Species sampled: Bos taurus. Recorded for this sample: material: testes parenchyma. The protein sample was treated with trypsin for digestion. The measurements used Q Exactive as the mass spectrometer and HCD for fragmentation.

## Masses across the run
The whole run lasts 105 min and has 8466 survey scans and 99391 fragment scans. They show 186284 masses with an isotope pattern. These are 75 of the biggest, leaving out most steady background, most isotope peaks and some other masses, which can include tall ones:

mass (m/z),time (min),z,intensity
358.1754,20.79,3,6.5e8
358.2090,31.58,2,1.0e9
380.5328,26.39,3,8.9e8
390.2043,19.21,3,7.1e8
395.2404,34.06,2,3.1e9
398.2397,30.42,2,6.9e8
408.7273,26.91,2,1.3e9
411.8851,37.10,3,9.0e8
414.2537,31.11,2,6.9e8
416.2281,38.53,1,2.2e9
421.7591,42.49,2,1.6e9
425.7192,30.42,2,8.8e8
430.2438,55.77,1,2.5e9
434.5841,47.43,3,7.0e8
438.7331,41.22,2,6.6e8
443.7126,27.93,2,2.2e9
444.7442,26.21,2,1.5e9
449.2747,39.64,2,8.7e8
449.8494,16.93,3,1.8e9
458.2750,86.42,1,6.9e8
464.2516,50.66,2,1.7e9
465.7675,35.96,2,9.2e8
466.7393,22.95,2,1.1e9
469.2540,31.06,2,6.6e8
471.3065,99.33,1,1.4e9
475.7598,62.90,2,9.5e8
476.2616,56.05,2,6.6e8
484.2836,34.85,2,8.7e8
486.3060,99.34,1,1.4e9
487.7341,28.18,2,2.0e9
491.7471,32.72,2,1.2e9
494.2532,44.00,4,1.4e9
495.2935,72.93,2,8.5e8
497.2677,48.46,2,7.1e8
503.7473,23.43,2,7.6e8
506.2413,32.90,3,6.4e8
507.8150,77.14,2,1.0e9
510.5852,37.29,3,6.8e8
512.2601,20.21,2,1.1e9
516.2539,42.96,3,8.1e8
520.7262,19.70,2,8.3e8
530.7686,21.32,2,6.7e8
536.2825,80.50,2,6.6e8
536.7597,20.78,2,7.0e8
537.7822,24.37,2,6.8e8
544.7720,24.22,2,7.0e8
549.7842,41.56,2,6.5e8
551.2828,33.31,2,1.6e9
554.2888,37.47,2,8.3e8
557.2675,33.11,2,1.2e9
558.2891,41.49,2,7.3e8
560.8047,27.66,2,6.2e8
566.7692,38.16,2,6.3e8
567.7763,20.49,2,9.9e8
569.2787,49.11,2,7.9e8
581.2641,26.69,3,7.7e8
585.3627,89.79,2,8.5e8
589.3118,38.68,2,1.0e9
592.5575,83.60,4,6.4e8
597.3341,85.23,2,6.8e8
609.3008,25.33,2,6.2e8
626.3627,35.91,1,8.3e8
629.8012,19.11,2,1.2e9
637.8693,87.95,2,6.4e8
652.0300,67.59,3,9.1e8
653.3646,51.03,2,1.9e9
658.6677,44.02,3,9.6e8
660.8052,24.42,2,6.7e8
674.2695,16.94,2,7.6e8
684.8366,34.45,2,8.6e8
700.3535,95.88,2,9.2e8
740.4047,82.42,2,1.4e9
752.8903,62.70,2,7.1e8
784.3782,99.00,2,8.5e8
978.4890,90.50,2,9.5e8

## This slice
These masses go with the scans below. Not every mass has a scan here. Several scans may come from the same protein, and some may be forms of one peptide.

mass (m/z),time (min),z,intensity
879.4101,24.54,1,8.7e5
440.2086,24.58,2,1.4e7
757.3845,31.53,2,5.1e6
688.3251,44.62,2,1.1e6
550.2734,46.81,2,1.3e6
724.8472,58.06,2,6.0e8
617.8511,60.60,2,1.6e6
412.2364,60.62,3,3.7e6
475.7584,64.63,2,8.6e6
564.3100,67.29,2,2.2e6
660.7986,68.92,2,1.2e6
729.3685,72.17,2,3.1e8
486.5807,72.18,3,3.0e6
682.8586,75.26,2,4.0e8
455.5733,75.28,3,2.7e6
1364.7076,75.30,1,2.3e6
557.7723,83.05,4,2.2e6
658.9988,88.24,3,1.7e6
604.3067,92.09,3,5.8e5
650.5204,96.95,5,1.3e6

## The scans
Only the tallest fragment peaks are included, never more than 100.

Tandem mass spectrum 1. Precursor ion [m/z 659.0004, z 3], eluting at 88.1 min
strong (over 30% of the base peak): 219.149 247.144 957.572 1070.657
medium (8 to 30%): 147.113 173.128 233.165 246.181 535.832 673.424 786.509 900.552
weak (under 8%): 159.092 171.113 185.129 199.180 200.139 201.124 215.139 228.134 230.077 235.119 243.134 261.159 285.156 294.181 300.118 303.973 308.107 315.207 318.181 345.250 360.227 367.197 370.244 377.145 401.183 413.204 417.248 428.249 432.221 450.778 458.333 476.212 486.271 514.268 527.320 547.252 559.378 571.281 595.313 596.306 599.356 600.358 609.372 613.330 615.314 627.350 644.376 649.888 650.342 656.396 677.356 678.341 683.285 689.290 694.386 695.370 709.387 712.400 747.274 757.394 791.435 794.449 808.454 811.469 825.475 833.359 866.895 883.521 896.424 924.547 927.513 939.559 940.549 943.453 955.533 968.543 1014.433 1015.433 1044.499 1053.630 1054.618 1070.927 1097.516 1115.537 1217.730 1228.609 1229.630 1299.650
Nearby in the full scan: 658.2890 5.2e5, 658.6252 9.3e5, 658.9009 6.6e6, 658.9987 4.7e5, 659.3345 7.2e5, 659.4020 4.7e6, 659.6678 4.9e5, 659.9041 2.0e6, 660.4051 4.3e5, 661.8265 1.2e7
Peak annotations:
| m/z | ion |
|---|---|
| 147.113 | y1 |
| 367.197 | y3 |
| 514.268 | y4 |
| 571.281 | y5 |
| 757.394 | y6 |
| 943.453 | y8 |
| 1044.499 | y9 |
| 1115.537 | y10 |
| 1228.609 | y11 |
| 1299.650 | y12 |
| 650.342 | y12^2 |
| 201.124 | b2 |
| 1097.516 | y10-H2O |
| 173.128 | a2 |
ID: TVDNFVALATGEK[Carboxymethyl]GFGYK (prob. 40%)
From: Peptidyl-prolyl cis-trans isomerase B (PPIB, P80311), if the peptide is right

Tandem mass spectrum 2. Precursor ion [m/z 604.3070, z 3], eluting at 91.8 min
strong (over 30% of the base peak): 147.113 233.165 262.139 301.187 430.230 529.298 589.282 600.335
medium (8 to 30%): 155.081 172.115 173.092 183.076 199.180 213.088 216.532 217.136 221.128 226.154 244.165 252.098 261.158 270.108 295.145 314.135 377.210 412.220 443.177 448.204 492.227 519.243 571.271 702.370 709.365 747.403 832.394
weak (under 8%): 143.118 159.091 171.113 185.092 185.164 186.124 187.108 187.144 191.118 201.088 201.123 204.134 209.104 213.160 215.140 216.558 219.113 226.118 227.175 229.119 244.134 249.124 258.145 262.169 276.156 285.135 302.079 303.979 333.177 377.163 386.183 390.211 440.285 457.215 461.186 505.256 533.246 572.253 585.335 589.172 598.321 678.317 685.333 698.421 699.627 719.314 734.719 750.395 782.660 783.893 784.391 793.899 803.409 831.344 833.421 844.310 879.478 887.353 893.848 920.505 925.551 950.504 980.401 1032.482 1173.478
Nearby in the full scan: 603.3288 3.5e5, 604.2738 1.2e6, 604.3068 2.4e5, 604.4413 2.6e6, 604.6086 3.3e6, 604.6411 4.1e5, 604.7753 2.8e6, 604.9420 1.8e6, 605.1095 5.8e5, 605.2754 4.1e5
Peak annotations:
| m/z | ion |
|---|---|
| 147.113 | y1 |
| 204.134 | y2 |
| 390.211 | y3 |
| 709.365 | y6 |
| 879.478 | y8 |
| 950.504 | y9 |
| 186.124 | y2-H2O |
| 187.108 | y2-NH3 |
| 457.215 | b4-H2O |
| 159.091 | Imm-W |
ID: [Acetyl]-M[Oxidation]LTAEEKAAVTAFWGK (prob. 90%)
From: Hemoglobin subunit beta (HBB, P02070) (or a close relative)

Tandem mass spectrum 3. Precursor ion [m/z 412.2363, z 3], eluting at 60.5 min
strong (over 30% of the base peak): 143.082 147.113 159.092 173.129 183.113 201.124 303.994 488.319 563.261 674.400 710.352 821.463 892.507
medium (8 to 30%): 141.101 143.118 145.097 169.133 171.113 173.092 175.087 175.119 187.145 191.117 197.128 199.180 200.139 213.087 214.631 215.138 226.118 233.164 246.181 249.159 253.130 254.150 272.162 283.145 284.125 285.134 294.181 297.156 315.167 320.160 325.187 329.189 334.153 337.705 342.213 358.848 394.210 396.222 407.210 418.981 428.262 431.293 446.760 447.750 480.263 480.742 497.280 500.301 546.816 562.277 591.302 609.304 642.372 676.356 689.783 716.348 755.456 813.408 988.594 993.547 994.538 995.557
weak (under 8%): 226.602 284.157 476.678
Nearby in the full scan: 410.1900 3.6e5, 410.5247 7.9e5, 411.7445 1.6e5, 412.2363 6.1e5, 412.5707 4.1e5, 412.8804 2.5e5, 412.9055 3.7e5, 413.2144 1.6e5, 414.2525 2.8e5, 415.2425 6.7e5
Peak annotations:
| m/z | ion |
|---|---|
| 147.113 | y1 |
| 246.181 | y2 |
| 431.293 | y3 |
| 488.319 | y4 |
| 674.400 | y5 |
| 337.705 | y5^2 |
| 821.463 | y6 |
| 892.507 | y7 |
| 446.760 | y7^2 |
| 993.547 | y8 |
| 497.280 | y8^2 |
| 546.816 | y9^2 |
| 143.082 | b2 |
| 329.189 | y5-NH3^2 |
| 325.187 | b4-H2O |
| 396.222 | b5-H2O |
| 254.150 | int(AVT-H2O) |
| 272.162 | int(AVT) |
| 320.160 | int(TAF) |
| 342.213 | int(GK[Carbamidomethyl]V) |
| 159.092 | Imm-W |
ID: AAVTAFWGK[Carbamidomethyl]VK (prob. 90%)
From: Hemoglobin subunit beta (HBB, P02070) (or a close relative)

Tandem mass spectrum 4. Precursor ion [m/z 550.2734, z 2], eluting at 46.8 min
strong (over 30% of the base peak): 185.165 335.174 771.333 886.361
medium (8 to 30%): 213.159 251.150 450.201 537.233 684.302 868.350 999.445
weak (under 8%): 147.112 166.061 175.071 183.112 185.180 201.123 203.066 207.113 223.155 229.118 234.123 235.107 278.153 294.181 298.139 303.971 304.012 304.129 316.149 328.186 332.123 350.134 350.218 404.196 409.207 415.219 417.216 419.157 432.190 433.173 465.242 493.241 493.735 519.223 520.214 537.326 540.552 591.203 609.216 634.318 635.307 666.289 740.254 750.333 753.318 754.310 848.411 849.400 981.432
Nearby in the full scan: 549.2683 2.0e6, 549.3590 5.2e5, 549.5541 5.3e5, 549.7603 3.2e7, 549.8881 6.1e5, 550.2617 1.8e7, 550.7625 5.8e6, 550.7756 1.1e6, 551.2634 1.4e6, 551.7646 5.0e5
Peak annotations:
| m/z | ion |
|---|---|
| 147.112 | y1 |
| 294.181 | y2 |
| 409.207 | y3 |
| 635.307 | y5 |
| 750.333 | y6 |
| 849.400 | y7 |
| 493.735 | y8^2 |
| 251.150 | b2 |
| 350.218 | b3 |
| 465.242 | b4 |
| 223.155 | a2 |
ID: LHVDPEN[Deamidated]FK (prob. 90%)
From: Hemoglobin subunit beta (HBB, P02070) (or a close relative)

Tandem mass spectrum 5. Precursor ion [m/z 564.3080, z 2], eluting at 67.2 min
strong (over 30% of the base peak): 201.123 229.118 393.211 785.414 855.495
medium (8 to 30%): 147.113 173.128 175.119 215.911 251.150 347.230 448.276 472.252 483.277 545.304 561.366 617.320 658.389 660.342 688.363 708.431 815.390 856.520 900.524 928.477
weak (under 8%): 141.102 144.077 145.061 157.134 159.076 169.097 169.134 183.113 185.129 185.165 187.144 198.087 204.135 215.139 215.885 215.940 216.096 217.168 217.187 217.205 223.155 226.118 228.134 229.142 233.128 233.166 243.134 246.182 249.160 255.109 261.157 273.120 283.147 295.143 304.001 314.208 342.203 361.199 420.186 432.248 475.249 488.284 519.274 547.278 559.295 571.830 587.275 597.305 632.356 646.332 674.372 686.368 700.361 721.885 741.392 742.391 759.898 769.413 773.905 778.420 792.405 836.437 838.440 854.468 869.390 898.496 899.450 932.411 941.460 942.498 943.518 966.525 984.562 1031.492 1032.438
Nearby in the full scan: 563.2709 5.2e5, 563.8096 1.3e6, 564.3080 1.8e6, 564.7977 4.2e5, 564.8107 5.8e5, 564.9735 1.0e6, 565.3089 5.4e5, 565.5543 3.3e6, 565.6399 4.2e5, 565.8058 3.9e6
Peak annotations:
| m/z | ion |
|---|---|
| 147.113 | y1 |
| 246.182 | y2 |
| 347.230 | y3 |
| 448.276 | y4 |
| 561.366 | y5 |
| 708.431 | y6 |
| 855.495 | y7 |
| 145.061 | b2 |
| 273.120 | b3 |
| 420.186 | b4 |
| 966.525 | y8-NH3 |
| 483.277 | y8-H2O^2 |
| 255.109 | b3-H2O |
ID: GSQFFITTVK (prob. 99%)
From: Peptidyl-prolyl cis-trans isomerase B (PPIB, P80311)

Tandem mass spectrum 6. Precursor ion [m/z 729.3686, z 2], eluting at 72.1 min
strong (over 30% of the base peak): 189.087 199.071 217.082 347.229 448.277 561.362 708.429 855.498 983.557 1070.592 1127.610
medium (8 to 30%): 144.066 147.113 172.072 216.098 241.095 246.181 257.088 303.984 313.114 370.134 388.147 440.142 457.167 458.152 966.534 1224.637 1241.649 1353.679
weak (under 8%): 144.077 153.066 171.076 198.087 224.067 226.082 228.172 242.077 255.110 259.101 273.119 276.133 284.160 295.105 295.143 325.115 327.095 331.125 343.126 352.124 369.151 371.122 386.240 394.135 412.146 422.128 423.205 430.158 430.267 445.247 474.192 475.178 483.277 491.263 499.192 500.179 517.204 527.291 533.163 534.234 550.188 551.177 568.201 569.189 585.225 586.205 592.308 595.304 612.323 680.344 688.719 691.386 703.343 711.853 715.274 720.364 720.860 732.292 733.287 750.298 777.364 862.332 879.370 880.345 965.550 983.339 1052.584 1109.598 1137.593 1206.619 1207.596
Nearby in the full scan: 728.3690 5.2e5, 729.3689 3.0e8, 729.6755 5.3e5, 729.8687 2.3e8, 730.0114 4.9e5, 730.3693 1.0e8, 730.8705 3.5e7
Relative to scan 5, the neutral mass is about 330.12 Da heavier. Recurring here: scan 5's y1, y2, y3, y4, y5, y6 and y7. Shifted by that mass: scan 5's b2 to 475.178 (b5 here), b4 to 750.298 (b7 here).
Peak annotations:
| m/z | ion |
|---|---|
| 147.113 | y1 |
| 246.181 | y2 |
| 347.229 | y3 |
| 448.277 | y4 |
| 561.362 | y5 |
| 708.429 | y6 |
| 855.498 | y7 |
| 983.557 | y8 |
| 1070.592 | y9 |
| 1127.610 | y10 |
| 1241.649 | y11 |
| 217.082 | b2 |
| 331.125 | b3 |
| 388.147 | b4 |
| 475.178 | b5 |
| 750.298 | b7 |
| 228.172 | y2-H2O |
| 430.267 | y4-H2O |
| 965.550 | y8-H2O |
| 966.534 | y8-NH3 |
| 483.277 | y8-H2O^2 |
| 1052.584 | y9-H2O |
| 1109.598 | y10-H2O |
| 1224.637 | y11-NH3 |
| 612.323 | y11-H2O^2 |
| 199.071 | b2-H2O |
| 313.114 | b3-H2O |
| 370.134 | b4-H2O |
| 371.122 | b4-NH3 |
| 457.167 | b5-H2O |
| 458.152 | b5-NH3 |
| 585.225 | b6-H2O |
| 586.205 | b6-NH3 |
| 732.292 | b7-H2O |
| 879.370 | b8-H2O |
| 880.345 | b8-NH3 |
| 189.087 | a2 |
| 720.364 | prec-H2O^2 |
| 720.860 | prec-NH3^2 |
| 144.077 | int(NG-CO) |
| 172.072 | int(NG) |
| 198.087 | int(TN-H2O) |
| 216.098 | int(TN) |
| 255.110 | int(TNG-H2O) |
| 273.119 | int(TNG) |
| 276.133 | int(QF) |
| 295.143 | int(FF) |
| 423.205 | int(QFF) |
ID: DTNGSQFFITTVK (prob. 99%)
From: Peptidyl-prolyl cis-trans isomerase B (PPIB, P80311)

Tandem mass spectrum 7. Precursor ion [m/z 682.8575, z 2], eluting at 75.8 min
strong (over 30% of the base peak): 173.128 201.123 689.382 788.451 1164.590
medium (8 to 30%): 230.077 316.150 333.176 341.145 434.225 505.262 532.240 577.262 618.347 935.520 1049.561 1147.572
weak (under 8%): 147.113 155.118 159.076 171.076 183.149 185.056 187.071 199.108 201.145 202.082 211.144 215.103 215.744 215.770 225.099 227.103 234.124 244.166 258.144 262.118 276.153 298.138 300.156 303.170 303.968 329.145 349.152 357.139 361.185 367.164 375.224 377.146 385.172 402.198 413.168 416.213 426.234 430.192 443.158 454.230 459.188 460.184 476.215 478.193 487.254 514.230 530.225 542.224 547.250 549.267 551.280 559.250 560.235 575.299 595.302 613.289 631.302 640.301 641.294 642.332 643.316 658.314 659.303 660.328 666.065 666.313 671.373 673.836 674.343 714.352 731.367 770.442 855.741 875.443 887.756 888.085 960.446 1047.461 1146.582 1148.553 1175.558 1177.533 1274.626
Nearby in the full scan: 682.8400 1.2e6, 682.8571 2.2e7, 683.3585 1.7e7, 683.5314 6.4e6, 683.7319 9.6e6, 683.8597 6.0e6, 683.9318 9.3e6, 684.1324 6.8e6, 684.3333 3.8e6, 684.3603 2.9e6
Peak annotations:
| m/z | ion |
|---|---|
| 147.113 | y1 |
| 276.153 | y2 |
| 333.176 | y3 |
| 434.225 | y4 |
| 505.262 | y5 |
| 618.347 | y6 |
| 689.382 | y7 |
| 788.451 | y8 |
| 935.520 | y9 |
| 1049.561 | y10 |
| 1164.590 | y11 |
| 201.123 | b2 |
| 316.150 | b3 |
| 430.192 | b4 |
| 577.262 | b5 |
| 258.144 | y2-H2O |
| 416.213 | y4-H2O |
| 487.254 | y5-H2O |
| 671.373 | y7-H2O |
| 770.442 | y8-H2O |
| 1146.582 | y11-H2O |
| 1147.572 | y11-NH3 |
| 298.138 | b3-H2O |
| 413.168 | b4-NH3 |
| 559.250 | b5-H2O |
| 560.235 | b5-NH3 |
| 658.314 | b6-H2O |
| 659.303 | b6-NH3 |
| 173.128 | a2 |
| 402.198 | a4 |
| 549.267 | a5 |
| 674.343 | prec-NH3^2 |
| 159.076 | int(TG) |
| 187.071 | int(GE) |
| 202.082 | int(DN-CO) |
| 215.103 | int(VD) |
| 230.077 | int(DN) |
| 234.124 | int(NF-CO) |
| 262.118 | int(NF) |
| 329.145 | int(VDN) |
| 361.185 | int(NFV) |
| 377.146 | int(DNF) |
| 476.215 | int(VDNF) |
ID: TVDNFVALATGEK (prob. 99%)
From: Peptidyl-prolyl cis-trans isomerase B (PPIB, P80311)

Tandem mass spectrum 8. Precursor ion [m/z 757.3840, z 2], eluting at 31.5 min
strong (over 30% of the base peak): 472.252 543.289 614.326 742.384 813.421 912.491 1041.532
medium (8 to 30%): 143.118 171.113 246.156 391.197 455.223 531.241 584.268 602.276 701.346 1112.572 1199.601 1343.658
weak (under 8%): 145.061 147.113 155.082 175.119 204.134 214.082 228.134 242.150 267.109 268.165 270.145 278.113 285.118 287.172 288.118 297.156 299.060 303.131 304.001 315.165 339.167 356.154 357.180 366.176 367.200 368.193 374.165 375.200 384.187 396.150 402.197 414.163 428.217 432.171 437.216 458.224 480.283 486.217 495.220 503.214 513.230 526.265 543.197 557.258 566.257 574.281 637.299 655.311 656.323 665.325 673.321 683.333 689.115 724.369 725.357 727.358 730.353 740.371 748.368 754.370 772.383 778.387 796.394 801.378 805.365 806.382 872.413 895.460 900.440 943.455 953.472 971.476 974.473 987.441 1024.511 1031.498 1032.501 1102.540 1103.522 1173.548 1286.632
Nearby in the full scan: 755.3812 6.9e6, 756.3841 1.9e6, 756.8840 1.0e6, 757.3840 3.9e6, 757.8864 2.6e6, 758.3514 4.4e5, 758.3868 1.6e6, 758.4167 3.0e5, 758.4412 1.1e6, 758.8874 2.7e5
Peak annotations:
| m/z | ion |
|---|---|
| 175.119 | y1 |
| 246.156 | y2 |
| 375.200 | y3 |
| 472.252 | y4 |
| 543.289 | y5 |
| 614.326 | y6 |
| 742.384 | y7 |
| 813.421 | y8 |
| 912.491 | y9 |
| 1041.532 | y10 |
| 1112.572 | y11 |
| 1199.601 | y12 |
| 1286.632 | y13 |
| 1343.658 | y14 |
| 171.113 | b2 |
| 228.134 | b3 |
| 315.165 | b4 |
| 402.197 | b5 |
| 602.276 | b7 |
| 701.346 | b8 |
| 772.383 | b9 |
| 900.440 | b10 |
| 971.476 | b11 |
| 526.265 | y5-NH3 |
| 724.369 | y7-H2O |
| 725.357 | y7-NH3 |
| 796.394 | y8-NH3 |
| 895.460 | y9-NH3 |
| 297.156 | b4-H2O |
| 384.187 | b5-H2O |
| 455.223 | b6-H2O |
| 584.268 | b7-H2O |
| 683.333 | b8-H2O |
| 754.370 | b9-H2O |
| 953.472 | b11-H2O |
| 1024.511 | b12-H2O |
| 143.118 | a2 |
| 287.172 | a4 |
| 574.281 | a7 |
| 145.061 | int(GS) |
| 288.118 | int(SAE) |
| 303.131 | int(GSSA) |
| 368.193 | int(QAAP) |
| 428.217 | int(EVAQ) |
ID: AVGSSAEVAQAAPEAR (prob. 99%)
From: PNMA family member 6F (PNMA6E, A0AAA9SVM0)

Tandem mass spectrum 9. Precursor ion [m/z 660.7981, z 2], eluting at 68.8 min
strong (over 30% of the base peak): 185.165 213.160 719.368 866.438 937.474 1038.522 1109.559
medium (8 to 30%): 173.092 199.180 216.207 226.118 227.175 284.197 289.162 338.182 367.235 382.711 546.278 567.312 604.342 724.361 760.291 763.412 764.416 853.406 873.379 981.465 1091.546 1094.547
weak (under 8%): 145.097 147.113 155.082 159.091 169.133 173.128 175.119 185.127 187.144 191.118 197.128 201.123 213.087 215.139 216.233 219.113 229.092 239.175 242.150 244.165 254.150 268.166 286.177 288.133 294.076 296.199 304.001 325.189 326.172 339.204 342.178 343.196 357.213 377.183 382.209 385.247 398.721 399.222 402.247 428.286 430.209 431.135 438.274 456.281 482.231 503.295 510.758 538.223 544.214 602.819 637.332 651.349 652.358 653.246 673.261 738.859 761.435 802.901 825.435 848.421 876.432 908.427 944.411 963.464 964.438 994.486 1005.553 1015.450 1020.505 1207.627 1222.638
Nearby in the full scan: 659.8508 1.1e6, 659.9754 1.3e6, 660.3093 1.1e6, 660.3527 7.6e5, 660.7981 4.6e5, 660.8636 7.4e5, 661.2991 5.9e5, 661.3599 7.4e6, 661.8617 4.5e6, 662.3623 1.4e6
Peak annotations:
| m/z | ion |
|---|---|
| 294.076 | y2 |
| 431.135 | y3 |
| 544.214 | y4 |
| 673.261 | y5 |
| 760.291 | y6 |
| 873.379 | y7 |
| 944.411 | y8 |
| 1015.450 | y9 |
| 377.183 | b4 |
| 288.133 | b3-H2O |
| 430.209 | b5-H2O |
ID: GTFAALSELHC[Carbamidomethyl]D (prob. 90%)
From: Hemoglobin subunit beta (HBB, P02070) (or a close relative)

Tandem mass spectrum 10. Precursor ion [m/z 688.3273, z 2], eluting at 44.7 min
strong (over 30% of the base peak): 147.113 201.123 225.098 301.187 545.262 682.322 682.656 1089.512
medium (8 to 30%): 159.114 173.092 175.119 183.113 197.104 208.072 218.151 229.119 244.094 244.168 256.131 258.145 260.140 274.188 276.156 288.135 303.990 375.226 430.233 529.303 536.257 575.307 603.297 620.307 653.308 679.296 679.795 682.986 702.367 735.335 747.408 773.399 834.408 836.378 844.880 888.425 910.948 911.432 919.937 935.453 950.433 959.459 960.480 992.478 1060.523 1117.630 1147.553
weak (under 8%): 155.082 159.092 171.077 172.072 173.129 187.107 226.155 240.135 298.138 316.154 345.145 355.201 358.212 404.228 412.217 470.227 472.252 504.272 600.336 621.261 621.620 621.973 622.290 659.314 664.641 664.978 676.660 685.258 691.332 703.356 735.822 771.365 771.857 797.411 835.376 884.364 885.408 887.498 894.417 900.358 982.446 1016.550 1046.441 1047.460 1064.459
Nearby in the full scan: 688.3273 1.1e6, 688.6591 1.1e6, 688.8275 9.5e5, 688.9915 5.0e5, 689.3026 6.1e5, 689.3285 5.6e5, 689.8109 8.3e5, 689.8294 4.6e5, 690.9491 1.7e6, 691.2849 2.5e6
Peak annotations:
| m/z | ion |
|---|---|
| 147.113 | y1 |
| 244.168 | y2 |
| 358.212 | y3 |
| 472.252 | y4 |
| 603.297 | y5 |
| 702.367 | y6 |
| 773.399 | y7 |
| 888.425 | y8 |
| 959.459 | y9 |
| 1060.523 | y10 |
| 1147.553 | y11 |
| 229.119 | b2 |
| 316.154 | b3 |
| 226.155 | y2-H2O |
| 298.138 | b3-H2O |
| 470.227 | b5-H2O |
| 201.123 | a2 |
ID: DLSTADAVMNNPK (prob. 99%)
From: Hemoglobin subunit beta (HBB, P02070) (or a close relative)

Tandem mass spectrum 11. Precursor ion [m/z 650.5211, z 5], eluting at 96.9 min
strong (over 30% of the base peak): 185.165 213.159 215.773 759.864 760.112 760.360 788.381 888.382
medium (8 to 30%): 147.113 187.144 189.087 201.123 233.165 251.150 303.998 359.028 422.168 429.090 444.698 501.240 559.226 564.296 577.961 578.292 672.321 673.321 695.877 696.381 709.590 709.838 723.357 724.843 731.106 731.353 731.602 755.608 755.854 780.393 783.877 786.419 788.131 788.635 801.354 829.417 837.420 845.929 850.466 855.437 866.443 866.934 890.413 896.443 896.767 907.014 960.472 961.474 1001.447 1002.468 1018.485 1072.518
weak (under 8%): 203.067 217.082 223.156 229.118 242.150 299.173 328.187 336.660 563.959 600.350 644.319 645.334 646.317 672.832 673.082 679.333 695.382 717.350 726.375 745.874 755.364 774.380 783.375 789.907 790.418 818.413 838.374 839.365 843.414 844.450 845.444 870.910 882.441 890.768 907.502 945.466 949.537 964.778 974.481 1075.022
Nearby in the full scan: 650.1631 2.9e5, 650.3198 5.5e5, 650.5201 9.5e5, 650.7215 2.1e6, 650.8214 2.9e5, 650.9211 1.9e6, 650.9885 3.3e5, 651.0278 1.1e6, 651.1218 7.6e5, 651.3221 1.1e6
Peak annotations:
| m/z | ion |
|---|---|
| 147.113 | y1 |
| 422.168 | y3 |
| 559.226 | y4 |
| 672.321 | y5 |
| 336.660 | y5^2 |
| 801.354 | y6 |
| 888.382 | y7 |
| 444.698 | y7^2 |
| 501.240 | y8^2 |
| 1072.518 | y9 |
| 724.843 | y13^2 |
| 845.444 | y15^2 |
| 563.959 | y15^3 |
| 960.472 | y17^2 |
| 829.417 | y22^3 |
| 896.443 | y24^3 |
| 945.466 | y25^3 |
| 974.481 | y26^3 |
| 213.159 | b2 |
| 328.187 | b3 |
| 726.375 | b20^3 |
| 780.393 | y14-NH3^2 |
| 185.165 | a2 |
| 564.296 | y15^3 13C |
ID: VLDSFSNGMKHLDDLKGTFAALSELHC[Carbamidomethyl]DK (prob. 99%)
From: Hemoglobin subunit beta (HBB, P02070) (or a close relative)

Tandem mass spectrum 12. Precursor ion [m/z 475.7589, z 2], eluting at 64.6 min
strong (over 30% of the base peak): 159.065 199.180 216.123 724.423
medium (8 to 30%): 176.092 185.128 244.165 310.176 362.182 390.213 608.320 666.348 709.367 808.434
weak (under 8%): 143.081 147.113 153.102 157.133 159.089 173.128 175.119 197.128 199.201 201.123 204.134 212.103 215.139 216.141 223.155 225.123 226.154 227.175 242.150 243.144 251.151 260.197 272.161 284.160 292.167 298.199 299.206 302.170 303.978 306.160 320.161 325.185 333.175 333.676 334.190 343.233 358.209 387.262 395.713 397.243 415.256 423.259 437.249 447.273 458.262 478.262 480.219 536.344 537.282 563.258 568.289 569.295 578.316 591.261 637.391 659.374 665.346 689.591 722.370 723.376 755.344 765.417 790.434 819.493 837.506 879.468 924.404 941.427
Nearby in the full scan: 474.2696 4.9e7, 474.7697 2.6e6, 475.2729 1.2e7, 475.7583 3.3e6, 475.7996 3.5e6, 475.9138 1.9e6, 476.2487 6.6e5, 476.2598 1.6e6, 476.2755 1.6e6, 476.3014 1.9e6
Compared with scan 3, this peptide measures about 284.18 Da lighter. Shared peaks include that scan's b2 and y1. Shifted by that mass: that scan's y4 to 204.134 (y2 here), y5 to 390.213 (y3 here), y6 to 537.282 (y4 here), y7 to 608.320 (y5 here), y8 to 709.367 (y6 here).
Peak annotations:
| m/z | ion |
|---|---|
| 147.113 | y1 |
| 204.134 | y2 |
| 390.213 | y3 |
| 537.282 | y4 |
| 608.320 | y5 |
| 709.367 | y6 |
| 808.434 | y7 |
| 879.468 | y8 |
| 143.081 | b2 |
| 242.150 | b3 |
| 395.713 | y7-H2O^2 |
| 325.185 | b4-H2O |
ID: AAVTAFWGK (prob. 99%)
From: Hemoglobin subunit beta (HBB, P02070) (or a close relative)

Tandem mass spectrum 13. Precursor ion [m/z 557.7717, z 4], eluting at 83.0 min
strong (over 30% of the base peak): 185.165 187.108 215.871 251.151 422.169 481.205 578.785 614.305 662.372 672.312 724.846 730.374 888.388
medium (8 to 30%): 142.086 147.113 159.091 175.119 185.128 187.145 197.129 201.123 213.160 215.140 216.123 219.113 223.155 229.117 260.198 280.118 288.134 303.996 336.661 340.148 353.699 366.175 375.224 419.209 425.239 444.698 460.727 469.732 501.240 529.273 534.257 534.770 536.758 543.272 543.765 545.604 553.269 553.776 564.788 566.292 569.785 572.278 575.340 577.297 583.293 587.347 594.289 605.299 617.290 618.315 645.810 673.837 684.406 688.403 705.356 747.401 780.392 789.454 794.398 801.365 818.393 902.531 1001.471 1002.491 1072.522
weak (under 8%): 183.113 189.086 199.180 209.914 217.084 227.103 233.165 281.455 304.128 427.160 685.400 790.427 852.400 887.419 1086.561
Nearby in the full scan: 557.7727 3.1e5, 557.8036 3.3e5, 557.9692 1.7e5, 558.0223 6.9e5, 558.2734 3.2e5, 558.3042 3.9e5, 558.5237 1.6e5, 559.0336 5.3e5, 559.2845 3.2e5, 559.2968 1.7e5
Relative to scan 11, the neutral mass is about 1020.51 Da lighter. Recurring here: scan 11's y3, y5, y5^2, y6, y7, y7^2, y8^2 and y13^2.
Peak annotations:
| m/z | ion |
|---|---|
| 147.113 | y1 |
| 422.169 | y3 |
| 280.118 | y4^2 |
| 672.312 | y5 |
| 336.661 | y5^2 |
| 801.365 | y6 |
| 888.388 | y7 |
| 444.698 | y7^2 |
| 1001.471 | y8 |
| 501.240 | y8^2 |
| 536.758 | y9^2 |
| 572.278 | y10^2 |
| 645.810 | y11^2 |
| 724.846 | y13^2 |
| 545.604 | y14^3 |
| 583.293 | y15^3 |
| 251.151 | b2 |
| 366.175 | b3 |
| 481.205 | b4 |
| 594.289 | b5 |
| 780.392 | b6 |
| 419.209 | b7^2 |
| 469.732 | b8^2 |
| 543.272 | b9^2 |
| 578.785 | b10^2 |
| 614.305 | b11^2 |
| 460.727 | b8-H2O^2 |
| 534.257 | b9-H2O^2 |
| 569.785 | b10-H2O^2 |
| 605.299 | b11-H2O^2 |
| 705.356 | b13-H2O^2 |
| 223.155 | a2 |
| 566.292 | a5 |
| 553.269 | prec-H2O^4 |
| 183.113 | int(LS-H2O) |
| 185.128 | int(AL) |
| 189.086 | int(SE-CO) |
| 201.123 | int(LS) |
| 217.084 | int(SE) |
| 219.113 | int(FA) |
| 229.117 | int(LD) |
ID: HLDDLK[Carboxymethyl]GTFAALSELHC[Carbamidomethyl]DK (prob. 75%)
From: Hemoglobin subunit beta (HBB, P02070) (or a close relative), if the peptide is right

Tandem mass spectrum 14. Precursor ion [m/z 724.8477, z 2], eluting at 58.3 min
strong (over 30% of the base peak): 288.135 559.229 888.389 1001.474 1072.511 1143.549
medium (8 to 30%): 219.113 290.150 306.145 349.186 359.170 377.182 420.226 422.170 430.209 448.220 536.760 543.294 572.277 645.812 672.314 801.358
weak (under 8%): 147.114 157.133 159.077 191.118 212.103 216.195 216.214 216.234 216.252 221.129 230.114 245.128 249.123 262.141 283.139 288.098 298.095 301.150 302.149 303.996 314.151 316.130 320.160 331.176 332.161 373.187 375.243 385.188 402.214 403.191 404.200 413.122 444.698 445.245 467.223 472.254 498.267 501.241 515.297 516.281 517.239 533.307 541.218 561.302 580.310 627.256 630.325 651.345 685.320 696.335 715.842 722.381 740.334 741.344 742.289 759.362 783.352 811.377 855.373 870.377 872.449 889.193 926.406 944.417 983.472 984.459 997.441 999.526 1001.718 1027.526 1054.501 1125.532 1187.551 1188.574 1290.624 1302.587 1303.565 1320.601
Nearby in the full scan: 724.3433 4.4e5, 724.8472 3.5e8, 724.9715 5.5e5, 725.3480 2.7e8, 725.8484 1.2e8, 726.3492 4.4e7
Relative to scan 9, the neutral mass is about 128.10 Da heavier. Shared peaks include that scan's b4. Shifted by that mass: scan 9's y2 to 422.170 (y3 here), y3 to 559.229 (y4 here), y4 to 672.314 (y5 here), y5 to 801.358 (y6 here), y6 to 888.389 (y7 here).
Peak annotations:
| m/z | ion |
|---|---|
| 147.114 | y1 |
| 262.141 | y2 |
| 422.170 | y3 |
| 559.229 | y4 |
| 672.314 | y5 |
| 801.358 | y6 |
| 888.389 | y7 |
| 444.698 | y7^2 |
| 1001.474 | y8 |
| 501.241 | y8^2 |
| 1072.511 | y9 |
| 536.760 | y9^2 |
| 1143.549 | y10 |
| 572.277 | y10^2 |
| 1290.624 | y11 |
| 645.812 | y11^2 |
| 696.335 | y12^2 |
| 159.077 | b2 |
| 306.145 | b3 |
| 377.182 | b4 |
| 448.220 | b5 |
| 561.302 | b6 |
| 1027.526 | b10 |
| 1187.551 | b11 |
| 1302.587 | b12 |
| 541.218 | y4-H2O |
| 783.352 | y6-H2O |
| 870.377 | y7-H2O |
| 983.472 | y8-H2O |
| 1054.501 | y9-H2O |
| 1125.532 | y10-H2O |
| 288.135 | b3-H2O |
| 359.170 | b4-H2O |
| 430.209 | b5-H2O |
| 543.294 | b6-H2O |
| 630.325 | b7-H2O |
| 759.362 | b8-H2O |
| 872.449 | b9-H2O |
| 349.186 | a4 |
| 420.226 | a5 |
| 533.307 | a6 |
| 999.526 | a10 |
| 715.842 | prec-H2O^2 |
| 191.118 | int(FA-CO) |
| 219.113 | int(FA) |
| 221.129 | int(TF-CO) |
| 249.123 | int(TF) |
| 290.150 | int(FAA) |
| 298.095 | int(HC[Carbamidomethyl]) |
| 302.149 | int(TFA-H2O) |
| 320.160 | int(TFA) |
| 413.122 | int(HC[Carbamidomethyl]D) |
| 467.223 | int(SELH) |
ID: GTFAALSELHC[Carbamidomethyl]DK (prob. 99%)
From: Hemoglobin subunit beta (HBB, P02070) (or a close relative)

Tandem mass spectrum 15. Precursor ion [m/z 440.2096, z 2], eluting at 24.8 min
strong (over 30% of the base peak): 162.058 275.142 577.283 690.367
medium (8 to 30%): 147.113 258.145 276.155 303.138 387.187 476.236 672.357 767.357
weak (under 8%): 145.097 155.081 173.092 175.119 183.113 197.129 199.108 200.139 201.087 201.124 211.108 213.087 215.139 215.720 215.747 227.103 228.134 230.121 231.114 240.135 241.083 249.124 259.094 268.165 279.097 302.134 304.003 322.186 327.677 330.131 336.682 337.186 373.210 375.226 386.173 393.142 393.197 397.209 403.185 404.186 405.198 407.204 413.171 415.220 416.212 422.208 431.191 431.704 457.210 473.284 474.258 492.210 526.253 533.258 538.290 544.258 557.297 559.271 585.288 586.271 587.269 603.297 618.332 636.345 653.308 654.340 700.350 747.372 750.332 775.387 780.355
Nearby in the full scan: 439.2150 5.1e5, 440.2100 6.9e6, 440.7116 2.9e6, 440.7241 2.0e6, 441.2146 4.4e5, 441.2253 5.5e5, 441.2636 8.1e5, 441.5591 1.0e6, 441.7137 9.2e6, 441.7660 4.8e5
Peak annotations:
| m/z | ion |
|---|---|
| 147.113 | y1 |
| 276.155 | y2 |
| 405.198 | y3 |
| 476.236 | y4 |
| 577.283 | y5 |
| 690.367 | y6 |
| 303.138 | b2 |
| 404.186 | b3 |
| 258.145 | y2-H2O |
| 387.187 | y3-H2O |
| 559.271 | y5-H2O |
| 672.357 | y6-H2O |
| 336.682 | y6-H2O^2 |
| 386.173 | b3-H2O |
| 457.210 | b4-H2O |
| 162.058 | a1 |
| 275.142 | a2 |
| 145.097 | int(TA-CO) |
| 155.081 | int(TA-H2O) |
| 173.092 | int(TA) |
| 197.129 | int(LT-H2O) |
| 201.087 | int(AE) |
| 215.139 | int(LT) |
| 241.083 | int(EE-H2O) |
| 259.094 | int(EE) |
| 302.134 | int(TAE) |
| 330.131 | int(AEE) |
| 415.220 | int(LTAE) |
ID: [Acetyl]-M[Oxidation]LTAEEK (prob. 99%)
From: Hemoglobin subunit beta (HBB, P02070) (or a close relative)

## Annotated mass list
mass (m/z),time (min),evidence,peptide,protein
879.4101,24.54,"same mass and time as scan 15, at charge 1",[Acetyl]-M[Oxidation]LTAEEK,HBB (or a close relative)
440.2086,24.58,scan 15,[Acetyl]-M[Oxidation]LTAEEK,HBB (or a close relative)
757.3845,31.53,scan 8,AVGSSAEVAQAAPEAR,PNMA6E
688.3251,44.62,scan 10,DLSTADAVMNNPK,HBB (or a close relative)
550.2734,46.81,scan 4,LHVDPEN[Deamidated]FK,HBB (or a close relative)
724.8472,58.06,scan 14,GTFAALSELHC[Carbamidomethyl]DK,HBB (or a close relative)
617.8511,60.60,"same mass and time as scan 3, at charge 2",AAVTAFWGK[Carbamidomethyl]VK,HBB (or a close relative)
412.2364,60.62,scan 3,AAVTAFWGK[Carbamidomethyl]VK,HBB (or a close relative)
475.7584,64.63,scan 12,AAVTAFWGK,HBB (or a close relative)
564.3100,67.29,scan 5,GSQFFITTVK,PPIB
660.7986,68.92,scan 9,GTFAALSELHC[Carbamidomethyl]D,HBB (or a close relative)
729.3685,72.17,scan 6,DTNGSQFFITTVK,PPIB
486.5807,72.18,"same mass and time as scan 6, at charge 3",DTNGSQFFITTVK,PPIB
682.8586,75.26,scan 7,TVDNFVALATGEK,PPIB
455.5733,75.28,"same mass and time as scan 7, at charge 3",TVDNFVALATGEK,PPIB
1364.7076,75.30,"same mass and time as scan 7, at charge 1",TVDNFVALATGEK,PPIB
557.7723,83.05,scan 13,HLDDLK[Carboxymethyl]GTFAALSELHC[Carbamidomethyl]DK (uncertain),"HBB (or a close relative), if the peptide is right"
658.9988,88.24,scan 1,TVDNFVALATGEK[Carboxymethyl]GFGYK (only a guess),"PPIB, if the peptide is right"
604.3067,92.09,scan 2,[Acetyl]-M[Oxidation]LTAEEKAAVTAFWGK,HBB (or a close relative)
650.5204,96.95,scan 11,VLDSFSNGMKHLDDLKGTFAALSELHC[Carbamidomethyl]DK,HBB (or a close relative)

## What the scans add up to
- Scans 2, 3, 4, 9, 10, 11, 12, 14 and 15: 9 peptides of Hemoglobin subunit beta (HBB, P02070). These scans cover residues 1-18, 46-58 and 66-103 of its 145 residues. Scan 13 may belong here too.
- Scans 5, 6 and 7: 3 peptides of Peptidyl-prolyl cis-trans isomerase B (PPIB, P80311). These scans cover residues 72-84 and 146-158 of its 216 residues. Scan 1 may belong here too.